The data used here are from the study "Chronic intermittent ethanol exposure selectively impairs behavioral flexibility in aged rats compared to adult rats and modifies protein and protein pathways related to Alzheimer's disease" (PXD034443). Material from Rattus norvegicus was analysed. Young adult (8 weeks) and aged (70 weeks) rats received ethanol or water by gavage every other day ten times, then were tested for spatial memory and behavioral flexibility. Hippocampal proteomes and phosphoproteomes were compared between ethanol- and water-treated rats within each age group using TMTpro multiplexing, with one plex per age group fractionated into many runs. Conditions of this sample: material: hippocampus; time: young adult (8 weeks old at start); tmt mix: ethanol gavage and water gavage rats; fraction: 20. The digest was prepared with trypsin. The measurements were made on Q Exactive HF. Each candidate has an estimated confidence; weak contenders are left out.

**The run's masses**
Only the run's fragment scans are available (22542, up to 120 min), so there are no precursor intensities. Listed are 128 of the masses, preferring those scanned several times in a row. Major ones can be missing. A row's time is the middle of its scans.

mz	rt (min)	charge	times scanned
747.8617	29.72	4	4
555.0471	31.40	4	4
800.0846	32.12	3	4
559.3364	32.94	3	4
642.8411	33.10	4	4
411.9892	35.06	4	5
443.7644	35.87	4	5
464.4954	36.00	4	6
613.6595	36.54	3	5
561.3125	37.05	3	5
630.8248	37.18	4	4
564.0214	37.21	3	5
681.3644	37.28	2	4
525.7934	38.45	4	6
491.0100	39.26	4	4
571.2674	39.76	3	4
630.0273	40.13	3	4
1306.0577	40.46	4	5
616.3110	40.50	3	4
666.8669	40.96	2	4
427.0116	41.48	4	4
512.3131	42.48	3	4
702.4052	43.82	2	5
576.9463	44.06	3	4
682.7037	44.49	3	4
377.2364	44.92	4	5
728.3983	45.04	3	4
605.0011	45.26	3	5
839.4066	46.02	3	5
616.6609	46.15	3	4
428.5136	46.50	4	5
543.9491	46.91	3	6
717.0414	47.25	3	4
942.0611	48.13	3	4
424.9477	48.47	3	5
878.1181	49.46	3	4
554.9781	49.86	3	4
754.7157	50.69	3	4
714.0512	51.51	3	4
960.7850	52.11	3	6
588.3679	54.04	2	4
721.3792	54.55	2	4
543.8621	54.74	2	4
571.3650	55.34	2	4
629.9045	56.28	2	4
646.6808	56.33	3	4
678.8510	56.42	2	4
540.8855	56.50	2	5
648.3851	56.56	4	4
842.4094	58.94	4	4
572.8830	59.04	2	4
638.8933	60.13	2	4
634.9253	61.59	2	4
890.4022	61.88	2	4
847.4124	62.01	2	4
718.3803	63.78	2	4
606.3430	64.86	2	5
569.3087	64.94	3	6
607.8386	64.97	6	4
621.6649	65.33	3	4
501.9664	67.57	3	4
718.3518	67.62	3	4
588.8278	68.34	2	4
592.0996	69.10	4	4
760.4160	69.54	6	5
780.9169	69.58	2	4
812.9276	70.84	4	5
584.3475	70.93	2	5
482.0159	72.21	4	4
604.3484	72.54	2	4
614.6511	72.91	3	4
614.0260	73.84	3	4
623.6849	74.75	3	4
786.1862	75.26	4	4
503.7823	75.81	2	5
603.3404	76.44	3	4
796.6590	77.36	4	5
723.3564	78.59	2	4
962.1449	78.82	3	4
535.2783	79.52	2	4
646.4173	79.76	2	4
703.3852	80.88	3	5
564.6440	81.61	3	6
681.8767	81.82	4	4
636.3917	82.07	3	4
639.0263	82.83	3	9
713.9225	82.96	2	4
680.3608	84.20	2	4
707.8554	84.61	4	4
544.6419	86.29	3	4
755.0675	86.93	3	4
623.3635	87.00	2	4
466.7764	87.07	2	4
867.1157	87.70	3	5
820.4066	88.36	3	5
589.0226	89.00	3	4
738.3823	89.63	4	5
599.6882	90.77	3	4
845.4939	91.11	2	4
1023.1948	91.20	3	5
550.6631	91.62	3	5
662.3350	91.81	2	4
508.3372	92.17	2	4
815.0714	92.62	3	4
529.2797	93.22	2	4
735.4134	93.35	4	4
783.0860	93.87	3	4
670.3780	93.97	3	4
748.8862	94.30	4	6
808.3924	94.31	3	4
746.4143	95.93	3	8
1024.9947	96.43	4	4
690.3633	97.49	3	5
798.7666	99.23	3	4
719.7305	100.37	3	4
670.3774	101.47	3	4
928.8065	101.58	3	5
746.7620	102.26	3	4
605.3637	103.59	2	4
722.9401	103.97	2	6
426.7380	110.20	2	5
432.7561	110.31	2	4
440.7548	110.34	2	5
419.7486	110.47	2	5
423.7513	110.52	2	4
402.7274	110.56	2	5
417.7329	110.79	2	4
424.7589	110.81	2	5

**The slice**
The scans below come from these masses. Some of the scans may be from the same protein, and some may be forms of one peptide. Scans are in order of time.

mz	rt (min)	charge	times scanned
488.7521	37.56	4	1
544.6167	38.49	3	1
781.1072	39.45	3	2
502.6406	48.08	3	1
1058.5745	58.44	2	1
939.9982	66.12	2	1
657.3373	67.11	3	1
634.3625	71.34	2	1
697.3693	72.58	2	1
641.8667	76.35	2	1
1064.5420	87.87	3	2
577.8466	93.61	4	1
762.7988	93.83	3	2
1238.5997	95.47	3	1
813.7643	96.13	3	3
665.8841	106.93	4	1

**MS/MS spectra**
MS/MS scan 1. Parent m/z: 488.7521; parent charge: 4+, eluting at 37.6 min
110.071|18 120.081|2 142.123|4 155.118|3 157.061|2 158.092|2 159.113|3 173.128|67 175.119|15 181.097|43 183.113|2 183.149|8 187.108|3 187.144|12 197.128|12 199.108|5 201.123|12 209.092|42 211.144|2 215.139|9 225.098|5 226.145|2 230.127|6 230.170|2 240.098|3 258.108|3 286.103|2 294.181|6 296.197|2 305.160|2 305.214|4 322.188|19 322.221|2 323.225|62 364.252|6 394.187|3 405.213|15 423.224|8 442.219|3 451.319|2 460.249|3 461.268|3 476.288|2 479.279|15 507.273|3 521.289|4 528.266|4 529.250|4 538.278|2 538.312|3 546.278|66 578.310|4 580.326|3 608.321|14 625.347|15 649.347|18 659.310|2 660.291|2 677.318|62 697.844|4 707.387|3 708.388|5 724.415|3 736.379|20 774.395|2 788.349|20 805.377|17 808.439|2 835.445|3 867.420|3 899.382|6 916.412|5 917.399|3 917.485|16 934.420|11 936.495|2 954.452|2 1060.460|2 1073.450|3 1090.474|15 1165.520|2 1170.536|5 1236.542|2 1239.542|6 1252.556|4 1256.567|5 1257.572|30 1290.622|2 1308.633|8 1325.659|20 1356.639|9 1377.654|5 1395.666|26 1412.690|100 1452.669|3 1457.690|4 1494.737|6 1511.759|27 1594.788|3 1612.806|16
Possible sequences:
1. [+304.2071]-EPITVSSEQMSHFR (confidence 99%)
Protein: Carbonic anhydrase 2 (Ca2, P27139)
Ions assigned:
mz,ion
110.071,Imm-H
120.081,Imm-F
158.092,y1-NH3
175.119,y1
230.127,y3²⁺
305.160,y2-NH3
305.214,intact tag
322.188,y2
394.187,y6-H2O²⁺
442.219,y3-NH3
528.266,y4-H2O
529.250,y4-NH3
546.278,y4
659.310,y5-H2O
660.291,y5-NH3
677.318,y5
788.349,y6-NH3
805.377,y6
916.412,y7-H2O
917.399,y7-NH3
934.420,y7
1090.474,y9-H2O
1612.806,b12-H2O

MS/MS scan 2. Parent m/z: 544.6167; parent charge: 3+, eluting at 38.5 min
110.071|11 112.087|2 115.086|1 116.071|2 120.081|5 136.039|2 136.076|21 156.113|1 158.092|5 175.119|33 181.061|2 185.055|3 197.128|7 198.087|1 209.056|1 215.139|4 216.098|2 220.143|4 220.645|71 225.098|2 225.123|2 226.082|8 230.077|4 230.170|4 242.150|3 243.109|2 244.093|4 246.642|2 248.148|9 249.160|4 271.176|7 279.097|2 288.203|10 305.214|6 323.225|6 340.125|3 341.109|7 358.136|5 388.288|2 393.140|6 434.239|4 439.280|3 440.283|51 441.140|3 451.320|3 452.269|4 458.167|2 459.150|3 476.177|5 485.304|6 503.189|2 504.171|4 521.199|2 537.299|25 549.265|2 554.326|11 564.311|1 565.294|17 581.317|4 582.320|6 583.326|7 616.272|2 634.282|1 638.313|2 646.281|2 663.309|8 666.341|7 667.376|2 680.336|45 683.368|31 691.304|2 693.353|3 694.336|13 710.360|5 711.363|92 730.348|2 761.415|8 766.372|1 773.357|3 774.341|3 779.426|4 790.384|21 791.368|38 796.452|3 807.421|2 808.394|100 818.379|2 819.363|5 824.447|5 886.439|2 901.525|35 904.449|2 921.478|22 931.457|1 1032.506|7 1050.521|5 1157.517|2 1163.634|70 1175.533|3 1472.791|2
Possible sequences:
1. [+304.2071]-YNEIQNDYLR (confidence 99%)
Protein: 1-phosphatidylinositol 4,5-bisphosphate phosphodiesterase beta-1 (Plcb1, P10687)
Ions assigned:
mz,ion
112.087,Imm-R-NH3
136.076,Imm-Y
158.092,y1-NH3
175.119,y1
216.098,int. NE-CO
226.082,int. NE-H2O
230.077,int. ND
242.150,int. IQ
243.109,int. QN
244.093,int. NE
271.176,y2-NH3
279.097,int. DY
288.203,y2
305.214,intact tag
358.136,int. QND
393.140,int. NDY
434.239,y3-NH3
440.283,a1
521.199,int. QNDY
549.265,y4-NH3
554.326,a2
564.311,b2-H2O
565.294,b2-NH3
582.320,b2
663.309,y5-NH3
680.336,y5
683.368,a3
693.353,b3-H2O
694.336,b3-NH3
711.363,b3
790.384,y6-H2O
791.368,y6-NH3
796.452,a4
807.421,b4-NH3
808.394,y6
824.447,b4
904.449,y7-NH3
921.478,y7
1032.506,y8-H2O
1050.521,y8

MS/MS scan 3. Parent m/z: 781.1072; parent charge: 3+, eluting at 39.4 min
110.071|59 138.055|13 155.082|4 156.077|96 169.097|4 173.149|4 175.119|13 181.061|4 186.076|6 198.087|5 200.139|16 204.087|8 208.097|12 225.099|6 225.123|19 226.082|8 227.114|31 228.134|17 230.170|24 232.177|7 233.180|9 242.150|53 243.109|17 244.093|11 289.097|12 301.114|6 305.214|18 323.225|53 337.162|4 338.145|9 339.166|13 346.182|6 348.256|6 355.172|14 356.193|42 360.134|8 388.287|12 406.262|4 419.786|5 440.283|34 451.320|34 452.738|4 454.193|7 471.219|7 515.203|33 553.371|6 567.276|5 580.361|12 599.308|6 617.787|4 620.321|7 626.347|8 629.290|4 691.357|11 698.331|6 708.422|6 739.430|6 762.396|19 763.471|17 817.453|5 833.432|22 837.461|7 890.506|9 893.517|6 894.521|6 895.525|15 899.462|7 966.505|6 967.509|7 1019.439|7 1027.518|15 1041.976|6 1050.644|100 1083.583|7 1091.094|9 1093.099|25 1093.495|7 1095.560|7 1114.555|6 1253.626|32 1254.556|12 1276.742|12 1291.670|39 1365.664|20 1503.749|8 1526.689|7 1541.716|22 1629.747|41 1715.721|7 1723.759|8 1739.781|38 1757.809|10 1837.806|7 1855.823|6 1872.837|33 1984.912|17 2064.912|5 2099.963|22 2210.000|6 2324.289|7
Possible sequences:
1. [+304.2071]-TK[+304.2071]PDPEVEEQEK[+304.2071] (confidence 99%)
Protein: Mediator of RNA polymerase II transcription subunit 8 (Med8, A0A8I6AU03)
Ions assigned:
mz,ion
305.214,intact tag
406.262,b1
419.786,b2²⁺
451.320,y1
580.361,y2
708.422,y3
817.453,b9²⁺
837.461,y4
966.505,y5
967.509,y5+i
1050.644,b4
1276.742,b6
1291.670,y8
1503.749,y10

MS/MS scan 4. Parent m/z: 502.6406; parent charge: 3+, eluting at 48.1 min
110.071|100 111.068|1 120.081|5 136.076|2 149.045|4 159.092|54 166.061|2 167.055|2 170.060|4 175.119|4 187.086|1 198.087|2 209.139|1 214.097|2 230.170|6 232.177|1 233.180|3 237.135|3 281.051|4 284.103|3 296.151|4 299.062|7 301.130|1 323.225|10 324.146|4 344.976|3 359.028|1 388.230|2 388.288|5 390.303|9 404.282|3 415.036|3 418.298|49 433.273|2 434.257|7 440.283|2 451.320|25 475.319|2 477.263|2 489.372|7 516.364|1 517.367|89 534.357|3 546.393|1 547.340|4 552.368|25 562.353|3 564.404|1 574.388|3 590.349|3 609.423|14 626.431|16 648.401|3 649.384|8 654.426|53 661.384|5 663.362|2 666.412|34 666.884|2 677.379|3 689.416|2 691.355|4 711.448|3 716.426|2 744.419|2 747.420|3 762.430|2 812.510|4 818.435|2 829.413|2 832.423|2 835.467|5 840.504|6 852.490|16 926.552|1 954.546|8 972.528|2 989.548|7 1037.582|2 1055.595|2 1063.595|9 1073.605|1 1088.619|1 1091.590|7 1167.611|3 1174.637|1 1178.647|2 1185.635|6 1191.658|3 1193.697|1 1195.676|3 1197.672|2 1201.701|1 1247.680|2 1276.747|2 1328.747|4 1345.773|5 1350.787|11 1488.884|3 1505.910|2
Possible sequences:
1. [+304.2071]-LVHWNTK[+304.2071] (confidence 99%)
Protein: Carbonic anhydrase 2 (Ca2, P27139)
Ions assigned:
mz,ion
110.071,Imm-H
159.092,Imm-W
209.139,int. VH-CO
237.135,int. VH
296.151,int. HW-CO
301.130,int. WN
324.146,int. HW
390.303,a1
418.298,b1
451.320,y1
489.372,a2
517.367,b2
534.357,y2-H2O
552.368,y2
626.431,a3
648.401,y3-H2O
649.384,y3-NH3
654.426,b3
666.412,y3
812.510,a4
835.467,y4-NH3
840.504,b4
852.490,y4
926.552,a5
954.546,b5
972.528,y5-NH3
989.548,y5
1037.582,b6-H2O
1055.595,b6
1088.619,y6
1505.910,precursor

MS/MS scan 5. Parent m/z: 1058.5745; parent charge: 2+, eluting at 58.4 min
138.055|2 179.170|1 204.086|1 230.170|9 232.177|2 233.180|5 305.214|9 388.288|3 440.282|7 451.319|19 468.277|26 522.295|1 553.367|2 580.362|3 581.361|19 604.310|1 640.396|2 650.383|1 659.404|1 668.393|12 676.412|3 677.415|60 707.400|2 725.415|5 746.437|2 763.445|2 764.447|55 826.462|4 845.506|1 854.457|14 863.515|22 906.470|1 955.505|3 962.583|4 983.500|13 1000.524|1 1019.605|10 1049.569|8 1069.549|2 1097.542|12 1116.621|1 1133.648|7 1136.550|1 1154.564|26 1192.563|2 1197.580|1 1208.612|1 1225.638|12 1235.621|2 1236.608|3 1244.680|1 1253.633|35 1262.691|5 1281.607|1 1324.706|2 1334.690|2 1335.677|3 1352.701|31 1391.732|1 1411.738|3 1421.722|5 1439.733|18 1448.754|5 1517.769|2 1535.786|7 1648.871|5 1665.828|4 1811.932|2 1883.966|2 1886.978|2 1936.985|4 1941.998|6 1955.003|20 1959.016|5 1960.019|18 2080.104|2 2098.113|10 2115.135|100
Possible sequences:
1. [+304.2071]-YLSGEENGVVSPEK[+304.2071] (confidence 99%)
Protein: 1-phosphatidylinositol 4,5-bisphosphate phosphodiesterase beta-1 (Plcb1, P10687)
Ions assigned:
mz,ion
305.214,intact tag
440.282,a1
451.319,y1
468.277,b1
553.367,a2
580.362,y2
581.361,b2
640.396,a3
650.383,b3-H2O
659.404,y3-H2O
668.393,b3
677.415,y3
707.400,b4-H2O
725.415,b4
746.437,y4-H2O
764.447,y4
826.462,a5
845.506,y5-H2O
854.457,b5
863.515,y5
955.505,a6
962.583,y6
983.500,b6
1019.605,y7
1049.569,precursor-H2O²⁺
1069.549,a7
1097.542,b7
1116.621,y8-NH3
1133.648,y8
1136.550,b8-H2O
1154.564,b8
1225.638,a9
1235.621,b9-H2O
1236.608,b9-NH3
1244.680,y9-H2O
1253.633,b9
1262.691,y9
1324.706,a10
1334.690,b10-H2O
1335.677,b10-NH3
1352.701,b10
1391.732,y10
1411.738,a11
1421.722,b11-H2O
1439.733,b11
1448.754,y11
1517.769,y12-H2O
1535.786,y12
1648.871,y13
1665.828,b13

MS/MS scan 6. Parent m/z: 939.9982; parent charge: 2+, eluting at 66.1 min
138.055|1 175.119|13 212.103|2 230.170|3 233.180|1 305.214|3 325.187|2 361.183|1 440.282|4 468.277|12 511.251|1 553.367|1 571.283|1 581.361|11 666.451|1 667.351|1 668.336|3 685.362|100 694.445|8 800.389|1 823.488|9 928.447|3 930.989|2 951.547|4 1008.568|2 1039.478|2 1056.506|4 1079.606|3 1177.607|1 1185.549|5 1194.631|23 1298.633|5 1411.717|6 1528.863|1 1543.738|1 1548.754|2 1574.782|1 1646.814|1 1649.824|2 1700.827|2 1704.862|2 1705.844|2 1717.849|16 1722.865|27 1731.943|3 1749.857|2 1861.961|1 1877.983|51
Possible sequences:
1. [+304.2071]-YLLEQGADPNIADR (confidence 99%)
Protein: Ankyrin repeat domain-containing protein 34A (Ankrd34a, Q5BJT1)
Ions assigned:
mz,ion
175.119,y1
212.103,int. PN
305.214,intact tag
325.187,int. PNI
361.183,y3
440.282,a1
468.277,b1
511.251,int. PNIAD
553.367,a2
571.283,y5-NH3
581.361,b2
666.451,a3
667.351,y6-H2O
668.336,y6-NH3
685.362,y6
694.445,b3
800.389,y7
823.488,b4
928.447,y9
930.989,precursor-H2O²⁺
951.547,b5
1008.568,b6
1039.478,y10-NH3
1056.506,y10
1079.606,b7
1177.607,b8-NH3
1185.549,y11
1194.631,b8
1298.633,y12
1411.717,y13
1704.862,b13

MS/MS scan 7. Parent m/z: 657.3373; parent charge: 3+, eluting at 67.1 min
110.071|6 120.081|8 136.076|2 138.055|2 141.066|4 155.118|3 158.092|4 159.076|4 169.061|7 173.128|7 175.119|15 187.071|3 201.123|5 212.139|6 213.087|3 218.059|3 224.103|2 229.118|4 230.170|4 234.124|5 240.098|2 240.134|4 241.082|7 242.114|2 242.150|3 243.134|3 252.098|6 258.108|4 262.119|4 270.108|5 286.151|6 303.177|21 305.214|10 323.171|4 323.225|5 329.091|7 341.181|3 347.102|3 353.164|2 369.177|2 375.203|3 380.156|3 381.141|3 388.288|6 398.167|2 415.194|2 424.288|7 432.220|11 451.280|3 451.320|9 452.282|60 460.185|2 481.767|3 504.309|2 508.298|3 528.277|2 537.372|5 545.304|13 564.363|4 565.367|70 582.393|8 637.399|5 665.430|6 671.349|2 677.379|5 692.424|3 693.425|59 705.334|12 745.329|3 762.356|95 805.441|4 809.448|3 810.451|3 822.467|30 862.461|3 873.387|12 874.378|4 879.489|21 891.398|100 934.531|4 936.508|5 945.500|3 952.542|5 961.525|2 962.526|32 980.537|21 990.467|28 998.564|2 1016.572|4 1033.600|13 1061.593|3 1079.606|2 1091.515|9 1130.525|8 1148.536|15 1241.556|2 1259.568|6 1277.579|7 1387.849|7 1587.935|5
Possible sequences:
1. [+304.2071]-FLQEGTVEGC[+57.0215]LEQR (confidence 99%)
Protein: C2 calcium-dependent domain containing 5 (C2cd5, A0ABK0LND7)
Ions assigned:
mz,ion
120.081,Imm-F
141.066,int. GT-H2O
158.092,y1-NH3
159.076,int. GT
169.061,int. EG-H2O
173.128,int. TV-CO
175.119,y1
187.071,int. EG
201.123,int. TV
218.059,int. GC[+57.0215]
229.118,int. VE
240.098,int. QE-H2O
242.150,int. LQ
243.134,int. LE
258.108,int. QE
286.151,y2-NH3
303.177,y2
305.214,intact tag
329.091,int. EGC[+57.0215]-H2O
347.102,int. EGC[+57.0215]
415.194,y3-NH3
424.288,a1
432.220,y3
452.282,b1
460.185,int. EGC[+57.0215]L
528.277,y4-NH3
537.372,a2
545.304,y4
565.367,b2
665.430,a3
693.425,b3
705.334,y5
745.329,y6-NH3
762.356,y6
805.441,b4-NH3
822.467,b4
862.461,b5-NH3
873.387,y7-H2O
874.378,y7-NH3
879.489,b5
891.398,y7
952.542,a6
962.526,b6-H2O
980.537,b6
990.467,y8
1061.593,b7-H2O
1079.606,b7
1091.515,y9
1130.525,y10-H2O
1148.536,y10
1259.568,y11-H2O
1277.579,y11

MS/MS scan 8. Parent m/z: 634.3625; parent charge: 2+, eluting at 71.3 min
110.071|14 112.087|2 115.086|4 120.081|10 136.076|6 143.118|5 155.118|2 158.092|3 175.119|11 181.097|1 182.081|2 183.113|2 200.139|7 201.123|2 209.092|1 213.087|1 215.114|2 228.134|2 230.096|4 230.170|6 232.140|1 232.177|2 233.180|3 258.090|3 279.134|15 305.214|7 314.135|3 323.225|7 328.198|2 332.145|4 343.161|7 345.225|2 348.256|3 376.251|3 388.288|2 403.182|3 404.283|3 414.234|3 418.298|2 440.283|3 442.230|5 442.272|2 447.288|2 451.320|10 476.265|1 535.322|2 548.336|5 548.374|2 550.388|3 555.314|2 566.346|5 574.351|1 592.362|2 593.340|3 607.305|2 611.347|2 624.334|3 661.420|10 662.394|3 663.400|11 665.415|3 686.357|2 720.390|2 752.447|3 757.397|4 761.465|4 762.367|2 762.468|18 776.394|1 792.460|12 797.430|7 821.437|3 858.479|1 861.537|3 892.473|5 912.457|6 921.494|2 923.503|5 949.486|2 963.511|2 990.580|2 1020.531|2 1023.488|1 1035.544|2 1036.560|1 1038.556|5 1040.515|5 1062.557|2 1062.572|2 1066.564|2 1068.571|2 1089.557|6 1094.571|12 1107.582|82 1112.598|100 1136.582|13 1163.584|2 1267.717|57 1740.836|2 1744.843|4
Possible sequences:
1. [+304.2071]-AATLMMLGR (confidence 90%)
Protein: DnaJ homolog subfamily C member 7 (Dnajc7, A0A0G2K435)
Ions assigned:
mz,ion
112.087,Imm-R-NH3
158.092,y1-NH3
175.119,y1
215.114,y2-NH3
232.140,y2
305.214,intact tag
328.198,y3-NH3
345.225,y3
348.256,a1
376.251,b1
447.288,b2
476.265,y4
548.336,b3
607.305,y5
661.420,b4
720.390,y6
792.460,b5
821.437,y7
892.473,y8
923.503,b6
1267.717,precursor

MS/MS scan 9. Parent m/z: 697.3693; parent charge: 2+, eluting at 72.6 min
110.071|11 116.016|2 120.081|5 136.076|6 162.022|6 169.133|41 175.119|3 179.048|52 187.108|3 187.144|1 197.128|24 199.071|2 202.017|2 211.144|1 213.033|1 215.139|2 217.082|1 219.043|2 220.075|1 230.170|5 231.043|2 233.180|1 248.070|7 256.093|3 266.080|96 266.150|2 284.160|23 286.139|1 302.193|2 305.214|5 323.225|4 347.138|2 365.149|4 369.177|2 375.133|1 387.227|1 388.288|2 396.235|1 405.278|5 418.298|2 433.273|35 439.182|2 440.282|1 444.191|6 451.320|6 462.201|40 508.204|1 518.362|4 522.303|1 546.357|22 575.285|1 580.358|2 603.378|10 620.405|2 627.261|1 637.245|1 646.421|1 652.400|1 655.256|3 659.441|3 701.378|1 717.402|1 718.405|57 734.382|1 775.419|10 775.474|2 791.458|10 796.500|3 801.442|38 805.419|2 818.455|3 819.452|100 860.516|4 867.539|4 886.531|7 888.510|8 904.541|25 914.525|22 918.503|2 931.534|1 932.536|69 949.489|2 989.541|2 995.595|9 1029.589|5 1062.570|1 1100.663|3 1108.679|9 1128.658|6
Possible sequences:
1. [+304.2071]-QIGDTLPVSC[+57.0215] (confidence 99%)
Protein: CD166 antigen (Alcam, O35112)
Ions assigned:
mz,ion
169.133,int. PV-CO
179.048,y1
187.108,int. VS
187.144,int. TL-CO
197.128,int. PV
199.071,int. DT-H2O
211.144,int. LP
215.139,int. TL
217.082,int. DT
248.070,y2-H2O
266.080,y2
266.150,int. PVS-H2O
284.160,int. PVS
286.139,int. IGD
305.214,intact tag
347.138,y3-H2O
365.149,y3
405.278,a1
433.273,b1
444.191,y4-H2O
462.201,y4
518.362,a2
546.357,b2
575.285,y5
603.378,b3
701.378,b4-NH3
718.405,b4
791.458,a5
801.442,b5-H2O
819.452,b5
904.541,a6
914.525,b6-H2O
932.536,b6
1029.589,b7
1100.663,a8
1128.658,b8

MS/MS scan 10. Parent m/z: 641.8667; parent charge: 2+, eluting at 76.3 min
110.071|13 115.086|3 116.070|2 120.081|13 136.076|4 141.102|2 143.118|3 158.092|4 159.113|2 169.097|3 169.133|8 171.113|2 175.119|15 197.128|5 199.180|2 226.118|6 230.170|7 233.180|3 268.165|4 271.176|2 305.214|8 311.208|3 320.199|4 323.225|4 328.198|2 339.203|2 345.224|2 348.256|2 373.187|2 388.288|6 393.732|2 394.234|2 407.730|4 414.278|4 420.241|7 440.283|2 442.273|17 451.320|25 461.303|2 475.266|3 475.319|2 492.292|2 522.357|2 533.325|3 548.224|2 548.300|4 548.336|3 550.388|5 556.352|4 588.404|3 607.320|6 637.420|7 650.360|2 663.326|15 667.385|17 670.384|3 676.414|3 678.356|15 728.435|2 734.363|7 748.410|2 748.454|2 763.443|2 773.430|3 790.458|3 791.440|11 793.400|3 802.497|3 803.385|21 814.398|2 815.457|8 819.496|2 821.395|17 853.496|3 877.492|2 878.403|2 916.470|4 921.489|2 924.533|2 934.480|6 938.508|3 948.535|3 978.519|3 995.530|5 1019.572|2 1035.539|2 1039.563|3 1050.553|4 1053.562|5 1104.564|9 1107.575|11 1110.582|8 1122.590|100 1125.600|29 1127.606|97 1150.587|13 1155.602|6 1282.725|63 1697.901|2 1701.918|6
Possible sequences:
1. [+304.2071]-GMNALFGLR (confidence 90%)
Protein: C2 calcium-dependent domain containing 5 (C2cd5, A0ABK0LND7)
Ions assigned:
mz,ion
120.081,Imm-F
158.092,y1-NH3
175.119,y1
271.176,y2-NH3
305.214,intact tag
328.198,y3-NH3
345.224,y3
475.266,b2-H2O
492.292,y4
607.320,b3
650.360,a4
676.414,y6
678.356,b4
763.443,a5
773.430,b5-H2O
790.458,y7
791.440,b5
921.489,y8
938.508,b6
995.530,b7
1282.725,precursor

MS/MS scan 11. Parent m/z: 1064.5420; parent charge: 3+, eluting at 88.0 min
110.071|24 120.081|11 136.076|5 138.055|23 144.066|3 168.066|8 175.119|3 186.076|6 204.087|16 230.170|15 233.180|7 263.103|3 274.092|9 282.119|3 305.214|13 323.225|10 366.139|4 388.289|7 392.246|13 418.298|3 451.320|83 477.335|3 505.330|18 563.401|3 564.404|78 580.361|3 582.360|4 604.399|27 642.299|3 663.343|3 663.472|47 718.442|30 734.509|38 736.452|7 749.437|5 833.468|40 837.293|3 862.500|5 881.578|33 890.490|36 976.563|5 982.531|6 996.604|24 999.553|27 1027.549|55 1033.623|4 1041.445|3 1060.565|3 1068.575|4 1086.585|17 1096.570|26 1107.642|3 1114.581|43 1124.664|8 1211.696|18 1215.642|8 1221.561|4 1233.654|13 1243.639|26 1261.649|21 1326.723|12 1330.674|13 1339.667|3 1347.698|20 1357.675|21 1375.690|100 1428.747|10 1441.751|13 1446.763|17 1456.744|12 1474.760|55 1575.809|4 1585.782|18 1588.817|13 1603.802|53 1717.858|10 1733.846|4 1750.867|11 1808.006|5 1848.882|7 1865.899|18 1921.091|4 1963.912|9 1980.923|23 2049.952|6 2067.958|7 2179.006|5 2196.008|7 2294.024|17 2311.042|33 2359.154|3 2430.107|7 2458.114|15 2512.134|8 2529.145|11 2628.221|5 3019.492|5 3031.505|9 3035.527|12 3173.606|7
Possible sequences:
1. [+304.2071]-SIVNN[+0.9840]GHSFNVEFDDSQDFAVLK[+304.2071] (confidence 99%)
Protein: Carbonic anhydrase 2 (Ca2, P27139)
Ions assigned:
mz,ion
110.071,Imm-H
120.081,Imm-F
263.103,int. FD
282.119,int. GHS
305.214,intact tag
392.246,b1
451.320,y1
477.335,a2
505.330,b2
564.404,y2
604.399,b3
663.472,y3
718.442,b4
734.509,y4
833.468,b5
862.500,a6
881.578,y5
890.490,b6
996.604,y6
999.553,a7
1027.549,b7
1086.585,a8
1096.570,b8-H2O
1107.642,y7-NH3
1114.581,b8
1124.664,y7
1211.696,y8
1233.654,a9
1243.639,b9-H2O
1261.649,b9
1326.723,y9
1347.698,a10
1357.675,b10-H2O
1375.690,b10
1441.751,y10
1446.763,a11
1456.744,b11-H2O
1474.760,b11
1575.809,a12
1585.782,b12-H2O
1588.817,y11
1603.802,b12
1717.858,y12
1733.846,b13-NH3
1750.867,b13
1848.882,b14-NH3
1865.899,b14
1963.912,b15-NH3
1980.923,b15
2049.952,b16-H2O
2067.958,b16
2179.006,b17-NH3
2196.008,b17
2294.024,b18-NH3
2311.042,b18
2359.154,y18
2430.107,a19
2458.114,b19
2512.134,b20-NH3
2529.145,b20
2628.221,b21

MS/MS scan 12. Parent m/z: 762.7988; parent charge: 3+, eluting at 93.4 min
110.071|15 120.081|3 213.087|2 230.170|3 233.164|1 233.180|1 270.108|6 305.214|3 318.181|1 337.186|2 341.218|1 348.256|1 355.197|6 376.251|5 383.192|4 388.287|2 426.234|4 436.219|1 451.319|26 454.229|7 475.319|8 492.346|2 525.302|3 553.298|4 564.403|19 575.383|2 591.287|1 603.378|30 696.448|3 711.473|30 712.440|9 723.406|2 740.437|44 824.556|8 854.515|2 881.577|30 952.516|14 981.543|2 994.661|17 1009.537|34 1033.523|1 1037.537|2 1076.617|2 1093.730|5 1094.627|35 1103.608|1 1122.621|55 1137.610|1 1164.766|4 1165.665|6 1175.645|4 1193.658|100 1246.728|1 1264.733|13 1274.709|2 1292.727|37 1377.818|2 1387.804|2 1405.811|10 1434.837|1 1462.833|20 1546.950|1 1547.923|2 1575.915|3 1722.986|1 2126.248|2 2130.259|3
Possible sequences:
1. [+304.2071]-AVQHPDGLAVLGIFLK[+304.2071] (confidence 99%)
Protein: Carbonic anhydrase 2 (Ca2, P27139)
Ions assigned:
mz,ion
110.071,Imm-H
120.081,Imm-F
213.087,int. PD
270.108,int. PDG
305.214,intact tag
318.181,int. GIF
341.218,int. GLAV
348.256,a1
376.251,b1
383.192,int. PDGL
451.319,y1
454.229,int. PDGLA
475.319,b2
553.298,b8-NH3²⁺
564.403,y2
575.383,a3
603.378,b3
711.473,y3
712.440,a4
723.406,b4-NH3
740.437,b4
824.556,y4
881.577,y5
952.516,b6
981.543,a7
994.661,y6
1009.537,b7
1093.730,y7
1094.627,a8
1122.621,b8
1164.766,y8
1165.665,a9
1175.645,b9-H2O
1193.658,b9
1264.733,a10
1274.709,b10-H2O
1292.727,b10
1377.818,a11
1387.804,b11-H2O
1405.811,b11
1434.837,a12
1462.833,b12
1546.950,y12
1547.923,a13
1575.915,b13
1722.986,b14

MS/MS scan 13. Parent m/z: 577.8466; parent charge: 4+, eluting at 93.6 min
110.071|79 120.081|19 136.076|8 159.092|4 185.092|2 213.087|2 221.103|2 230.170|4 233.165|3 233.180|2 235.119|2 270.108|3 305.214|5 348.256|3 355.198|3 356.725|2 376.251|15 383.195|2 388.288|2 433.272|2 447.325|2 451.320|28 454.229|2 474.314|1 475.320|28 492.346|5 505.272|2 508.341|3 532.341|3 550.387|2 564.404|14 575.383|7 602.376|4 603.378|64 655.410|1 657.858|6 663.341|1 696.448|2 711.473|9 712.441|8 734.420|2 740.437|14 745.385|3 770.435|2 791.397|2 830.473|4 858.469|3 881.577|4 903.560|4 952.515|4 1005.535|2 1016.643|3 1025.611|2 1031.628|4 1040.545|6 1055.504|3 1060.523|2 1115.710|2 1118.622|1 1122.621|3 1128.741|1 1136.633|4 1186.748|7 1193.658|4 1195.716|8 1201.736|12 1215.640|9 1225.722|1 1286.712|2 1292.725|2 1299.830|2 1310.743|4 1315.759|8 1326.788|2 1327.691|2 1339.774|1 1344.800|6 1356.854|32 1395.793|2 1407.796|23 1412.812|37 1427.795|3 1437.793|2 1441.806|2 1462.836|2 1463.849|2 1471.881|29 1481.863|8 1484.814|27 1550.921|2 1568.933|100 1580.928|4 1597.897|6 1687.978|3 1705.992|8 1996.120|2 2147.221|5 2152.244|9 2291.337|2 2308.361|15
Possible sequences: not identified

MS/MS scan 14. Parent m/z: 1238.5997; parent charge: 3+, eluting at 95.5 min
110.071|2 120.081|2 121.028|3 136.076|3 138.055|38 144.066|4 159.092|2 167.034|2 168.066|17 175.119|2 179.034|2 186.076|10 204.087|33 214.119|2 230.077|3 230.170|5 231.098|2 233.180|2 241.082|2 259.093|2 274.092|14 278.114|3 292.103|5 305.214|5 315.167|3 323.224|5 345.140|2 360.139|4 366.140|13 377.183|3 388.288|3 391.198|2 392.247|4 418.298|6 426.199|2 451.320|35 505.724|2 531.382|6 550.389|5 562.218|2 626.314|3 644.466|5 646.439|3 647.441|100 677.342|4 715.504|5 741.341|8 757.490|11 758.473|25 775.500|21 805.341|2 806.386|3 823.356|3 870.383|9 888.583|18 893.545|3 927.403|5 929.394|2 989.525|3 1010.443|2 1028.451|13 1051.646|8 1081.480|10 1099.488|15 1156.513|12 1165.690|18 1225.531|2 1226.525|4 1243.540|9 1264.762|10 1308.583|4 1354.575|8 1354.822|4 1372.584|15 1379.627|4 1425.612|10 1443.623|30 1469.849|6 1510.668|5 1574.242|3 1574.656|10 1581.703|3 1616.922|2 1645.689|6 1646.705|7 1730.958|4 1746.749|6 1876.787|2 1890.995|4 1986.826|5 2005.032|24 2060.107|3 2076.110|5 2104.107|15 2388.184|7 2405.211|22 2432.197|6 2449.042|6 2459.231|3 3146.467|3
Possible sequences:
1. [+304.2071]-SSM[+15.9949]DEGTAGSEAMATEEMSNLVNYIQPVK[+304.2071] (confidence 99%)
Protein: 1-phosphatidylinositol 4,5-bisphosphate phosphodiesterase beta-1 (Plcb1, P10687)
Ions assigned:
mz,ion
136.076,Imm-Y
214.119,int. VN
231.098,int. TE
241.082,int. EE-H2O
259.093,int. EE
278.114,int. NY
305.214,intact tag
315.167,int. SNL
345.140,int. AGSE
360.139,int. TEE
377.183,int. VNY
391.198,int. NYI
392.247,b1
451.320,y1
550.389,y2
626.314,b3
647.441,y3
677.342,b4-CH4SO
741.341,b4
757.490,y4-H2O
758.473,y4-NH3
775.500,y4
806.386,b5-CH4SO
870.383,b5
888.583,y5
927.403,b6
1010.443,b7-H2O
1028.451,b7
1051.646,y6
1081.480,b8-H2O
1099.488,b8
1156.513,b9
1165.690,y7
1225.531,b10-H2O
1243.540,b10
1264.762,y8
1308.583,b11-CH4SO
1354.575,b11-H2O
1372.584,b11
1379.627,b12-CH4SO
1425.612,b12-H2O
1443.623,b12
1510.668,b13-CH4SO
1574.656,b13
1581.703,b14-CH4SO
1645.689,b14
1646.705,b14+i
1746.749,b15
1986.826,b17-H2O

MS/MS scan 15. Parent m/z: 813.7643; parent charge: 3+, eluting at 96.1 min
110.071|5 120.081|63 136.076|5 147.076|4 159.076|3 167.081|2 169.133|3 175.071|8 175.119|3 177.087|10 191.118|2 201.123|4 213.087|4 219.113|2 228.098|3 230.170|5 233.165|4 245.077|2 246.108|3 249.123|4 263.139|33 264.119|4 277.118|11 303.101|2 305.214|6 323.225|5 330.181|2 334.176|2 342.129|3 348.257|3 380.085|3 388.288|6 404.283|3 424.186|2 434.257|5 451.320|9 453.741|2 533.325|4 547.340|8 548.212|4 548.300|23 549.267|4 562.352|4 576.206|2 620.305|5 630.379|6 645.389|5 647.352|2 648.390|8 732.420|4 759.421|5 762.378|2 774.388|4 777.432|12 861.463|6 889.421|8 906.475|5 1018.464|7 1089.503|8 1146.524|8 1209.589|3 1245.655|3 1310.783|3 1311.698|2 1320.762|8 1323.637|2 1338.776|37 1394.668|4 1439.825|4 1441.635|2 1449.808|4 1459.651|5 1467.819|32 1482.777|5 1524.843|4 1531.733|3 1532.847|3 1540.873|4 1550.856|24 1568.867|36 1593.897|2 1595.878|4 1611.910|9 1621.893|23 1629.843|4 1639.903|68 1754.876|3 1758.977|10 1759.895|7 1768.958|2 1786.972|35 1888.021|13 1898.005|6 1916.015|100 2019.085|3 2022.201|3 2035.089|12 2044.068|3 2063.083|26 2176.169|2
Possible sequences:
1. [+304.2071]-ELTEEK[+304.2071]ETAFEFLSSA (confidence 99%)
Protein: Malate dehydrogenase, cytoplasmic (Mdh1, O88989)
Ions assigned:
mz,ion
120.081,Imm-F
147.076,int. SS-CO
159.076,y2-H2O
175.071,int. SS
177.087,y2
191.118,int. AF-CO
201.123,int. LS
219.113,int. AF
246.108,y3-H2O
249.123,int. FE-CO
264.119,y3
277.118,int. FE
305.214,intact tag
424.186,int. FEF
434.257,b1
547.340,b2
562.352,int. EK[+304.2071]
630.379,b3-H2O
648.390,b3
759.421,b4-H2O
777.432,b4
906.475,b5
1310.783,a6
1320.762,b6-H2O
1338.776,b6
1439.825,a7
1449.808,b7-H2O
1467.819,b7
1540.873,a8
1550.856,b8-H2O
1568.867,b8
1611.910,a9
1621.893,b9-H2O
1639.903,b9
1758.977,a10
1768.958,b10-H2O
1786.972,b10
1888.021,a11
1898.005,b11-H2O
1916.015,b11
2035.089,a12
2063.083,b12
2176.169,b13

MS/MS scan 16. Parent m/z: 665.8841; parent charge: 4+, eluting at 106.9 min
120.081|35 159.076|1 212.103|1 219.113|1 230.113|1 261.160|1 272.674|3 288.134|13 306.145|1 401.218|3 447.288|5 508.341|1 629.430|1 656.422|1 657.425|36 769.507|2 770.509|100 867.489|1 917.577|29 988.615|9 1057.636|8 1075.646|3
Possible sequences:
1. [+304.2071]-YLASGAIDGIINIFDIATGK[+304.2071] (confidence 60%)
Protein: Superkiller complex protein 8 (Skic8, Q4V7A0), if the peptide is right
Ions assigned:
mz,ion
120.081,Imm-F
508.341,y2
867.489,b6

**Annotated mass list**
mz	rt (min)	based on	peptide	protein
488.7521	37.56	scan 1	[+304.2071]-EPITVSSEQMSHFR	Ca2
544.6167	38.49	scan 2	[+304.2071]-YNEIQNDYLR	Plcb1
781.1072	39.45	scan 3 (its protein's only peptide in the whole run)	[+304.2071]-TK[+304.2071]PDPEVEEQEK[+304.2071]	Med8 (rests on one peptide)
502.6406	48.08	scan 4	[+304.2071]-LVHWNTK[+304.2071]	Ca2
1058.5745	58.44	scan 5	[+304.2071]-YLSGEENGVVSPEK[+304.2071]	Plcb1
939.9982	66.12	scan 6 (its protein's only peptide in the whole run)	[+304.2071]-YLLEQGADPNIADR	Ankrd34a (rests on one peptide)
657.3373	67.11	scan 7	[+304.2071]-FLQEGTVEGC[+57.0215]LEQR	C2cd5
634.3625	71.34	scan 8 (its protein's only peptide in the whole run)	[+304.2071]-AATLMMLGR	Dnajc7 (rests on one peptide)
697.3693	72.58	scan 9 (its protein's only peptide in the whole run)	[+304.2071]-QIGDTLPVSC[+57.0215]	Alcam (rests on one peptide)
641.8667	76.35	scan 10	[+304.2071]-GMNALFGLR	C2cd5
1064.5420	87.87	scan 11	[+304.2071]-SIVNN[+0.9840]GHSFNVEFDDSQDFAVLK[+304.2071]	Ca2
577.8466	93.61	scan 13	unknown	-
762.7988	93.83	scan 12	[+304.2071]-AVQHPDGLAVLGIFLK[+304.2071]	Ca2
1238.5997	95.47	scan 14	[+304.2071]-SSM[+15.9949]DEGTAGSEAMATEEMSNLVNYIQPVK[+304.2071]	Plcb1
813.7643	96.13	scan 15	[+304.2071]-ELTEEK[+304.2071]ETAFEFLSSA	Mdh1
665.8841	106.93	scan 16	[+304.2071]-YLASGAIDGIINIFDIATGK[+304.2071] (uncertain)	Skic8, if the peptide is right

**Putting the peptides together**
- Scans 1, 4, 11 and 12: 4 peptides of Carbonic anhydrase 2 (Ca2, P27139). These scans cover residues 58-80, 120-126, 133-148 and 213-226 of its 260 residues.
- Scans 2, 5 and 14: 3 peptides of 1-phosphatidylinositol 4,5-bisphosphate phosphodiesterase beta-1 (Plcb1, P10687). These scans cover residues 298-311, 523-551 and 952-961 of its 1216 residues.
- Scans 7 and 10: 2 peptides of C2 calcium-dependent domain containing 5 (C2cd5, A0ABK0LND7). These scans cover residues 502-515 and 619-627 of its 1111 residues.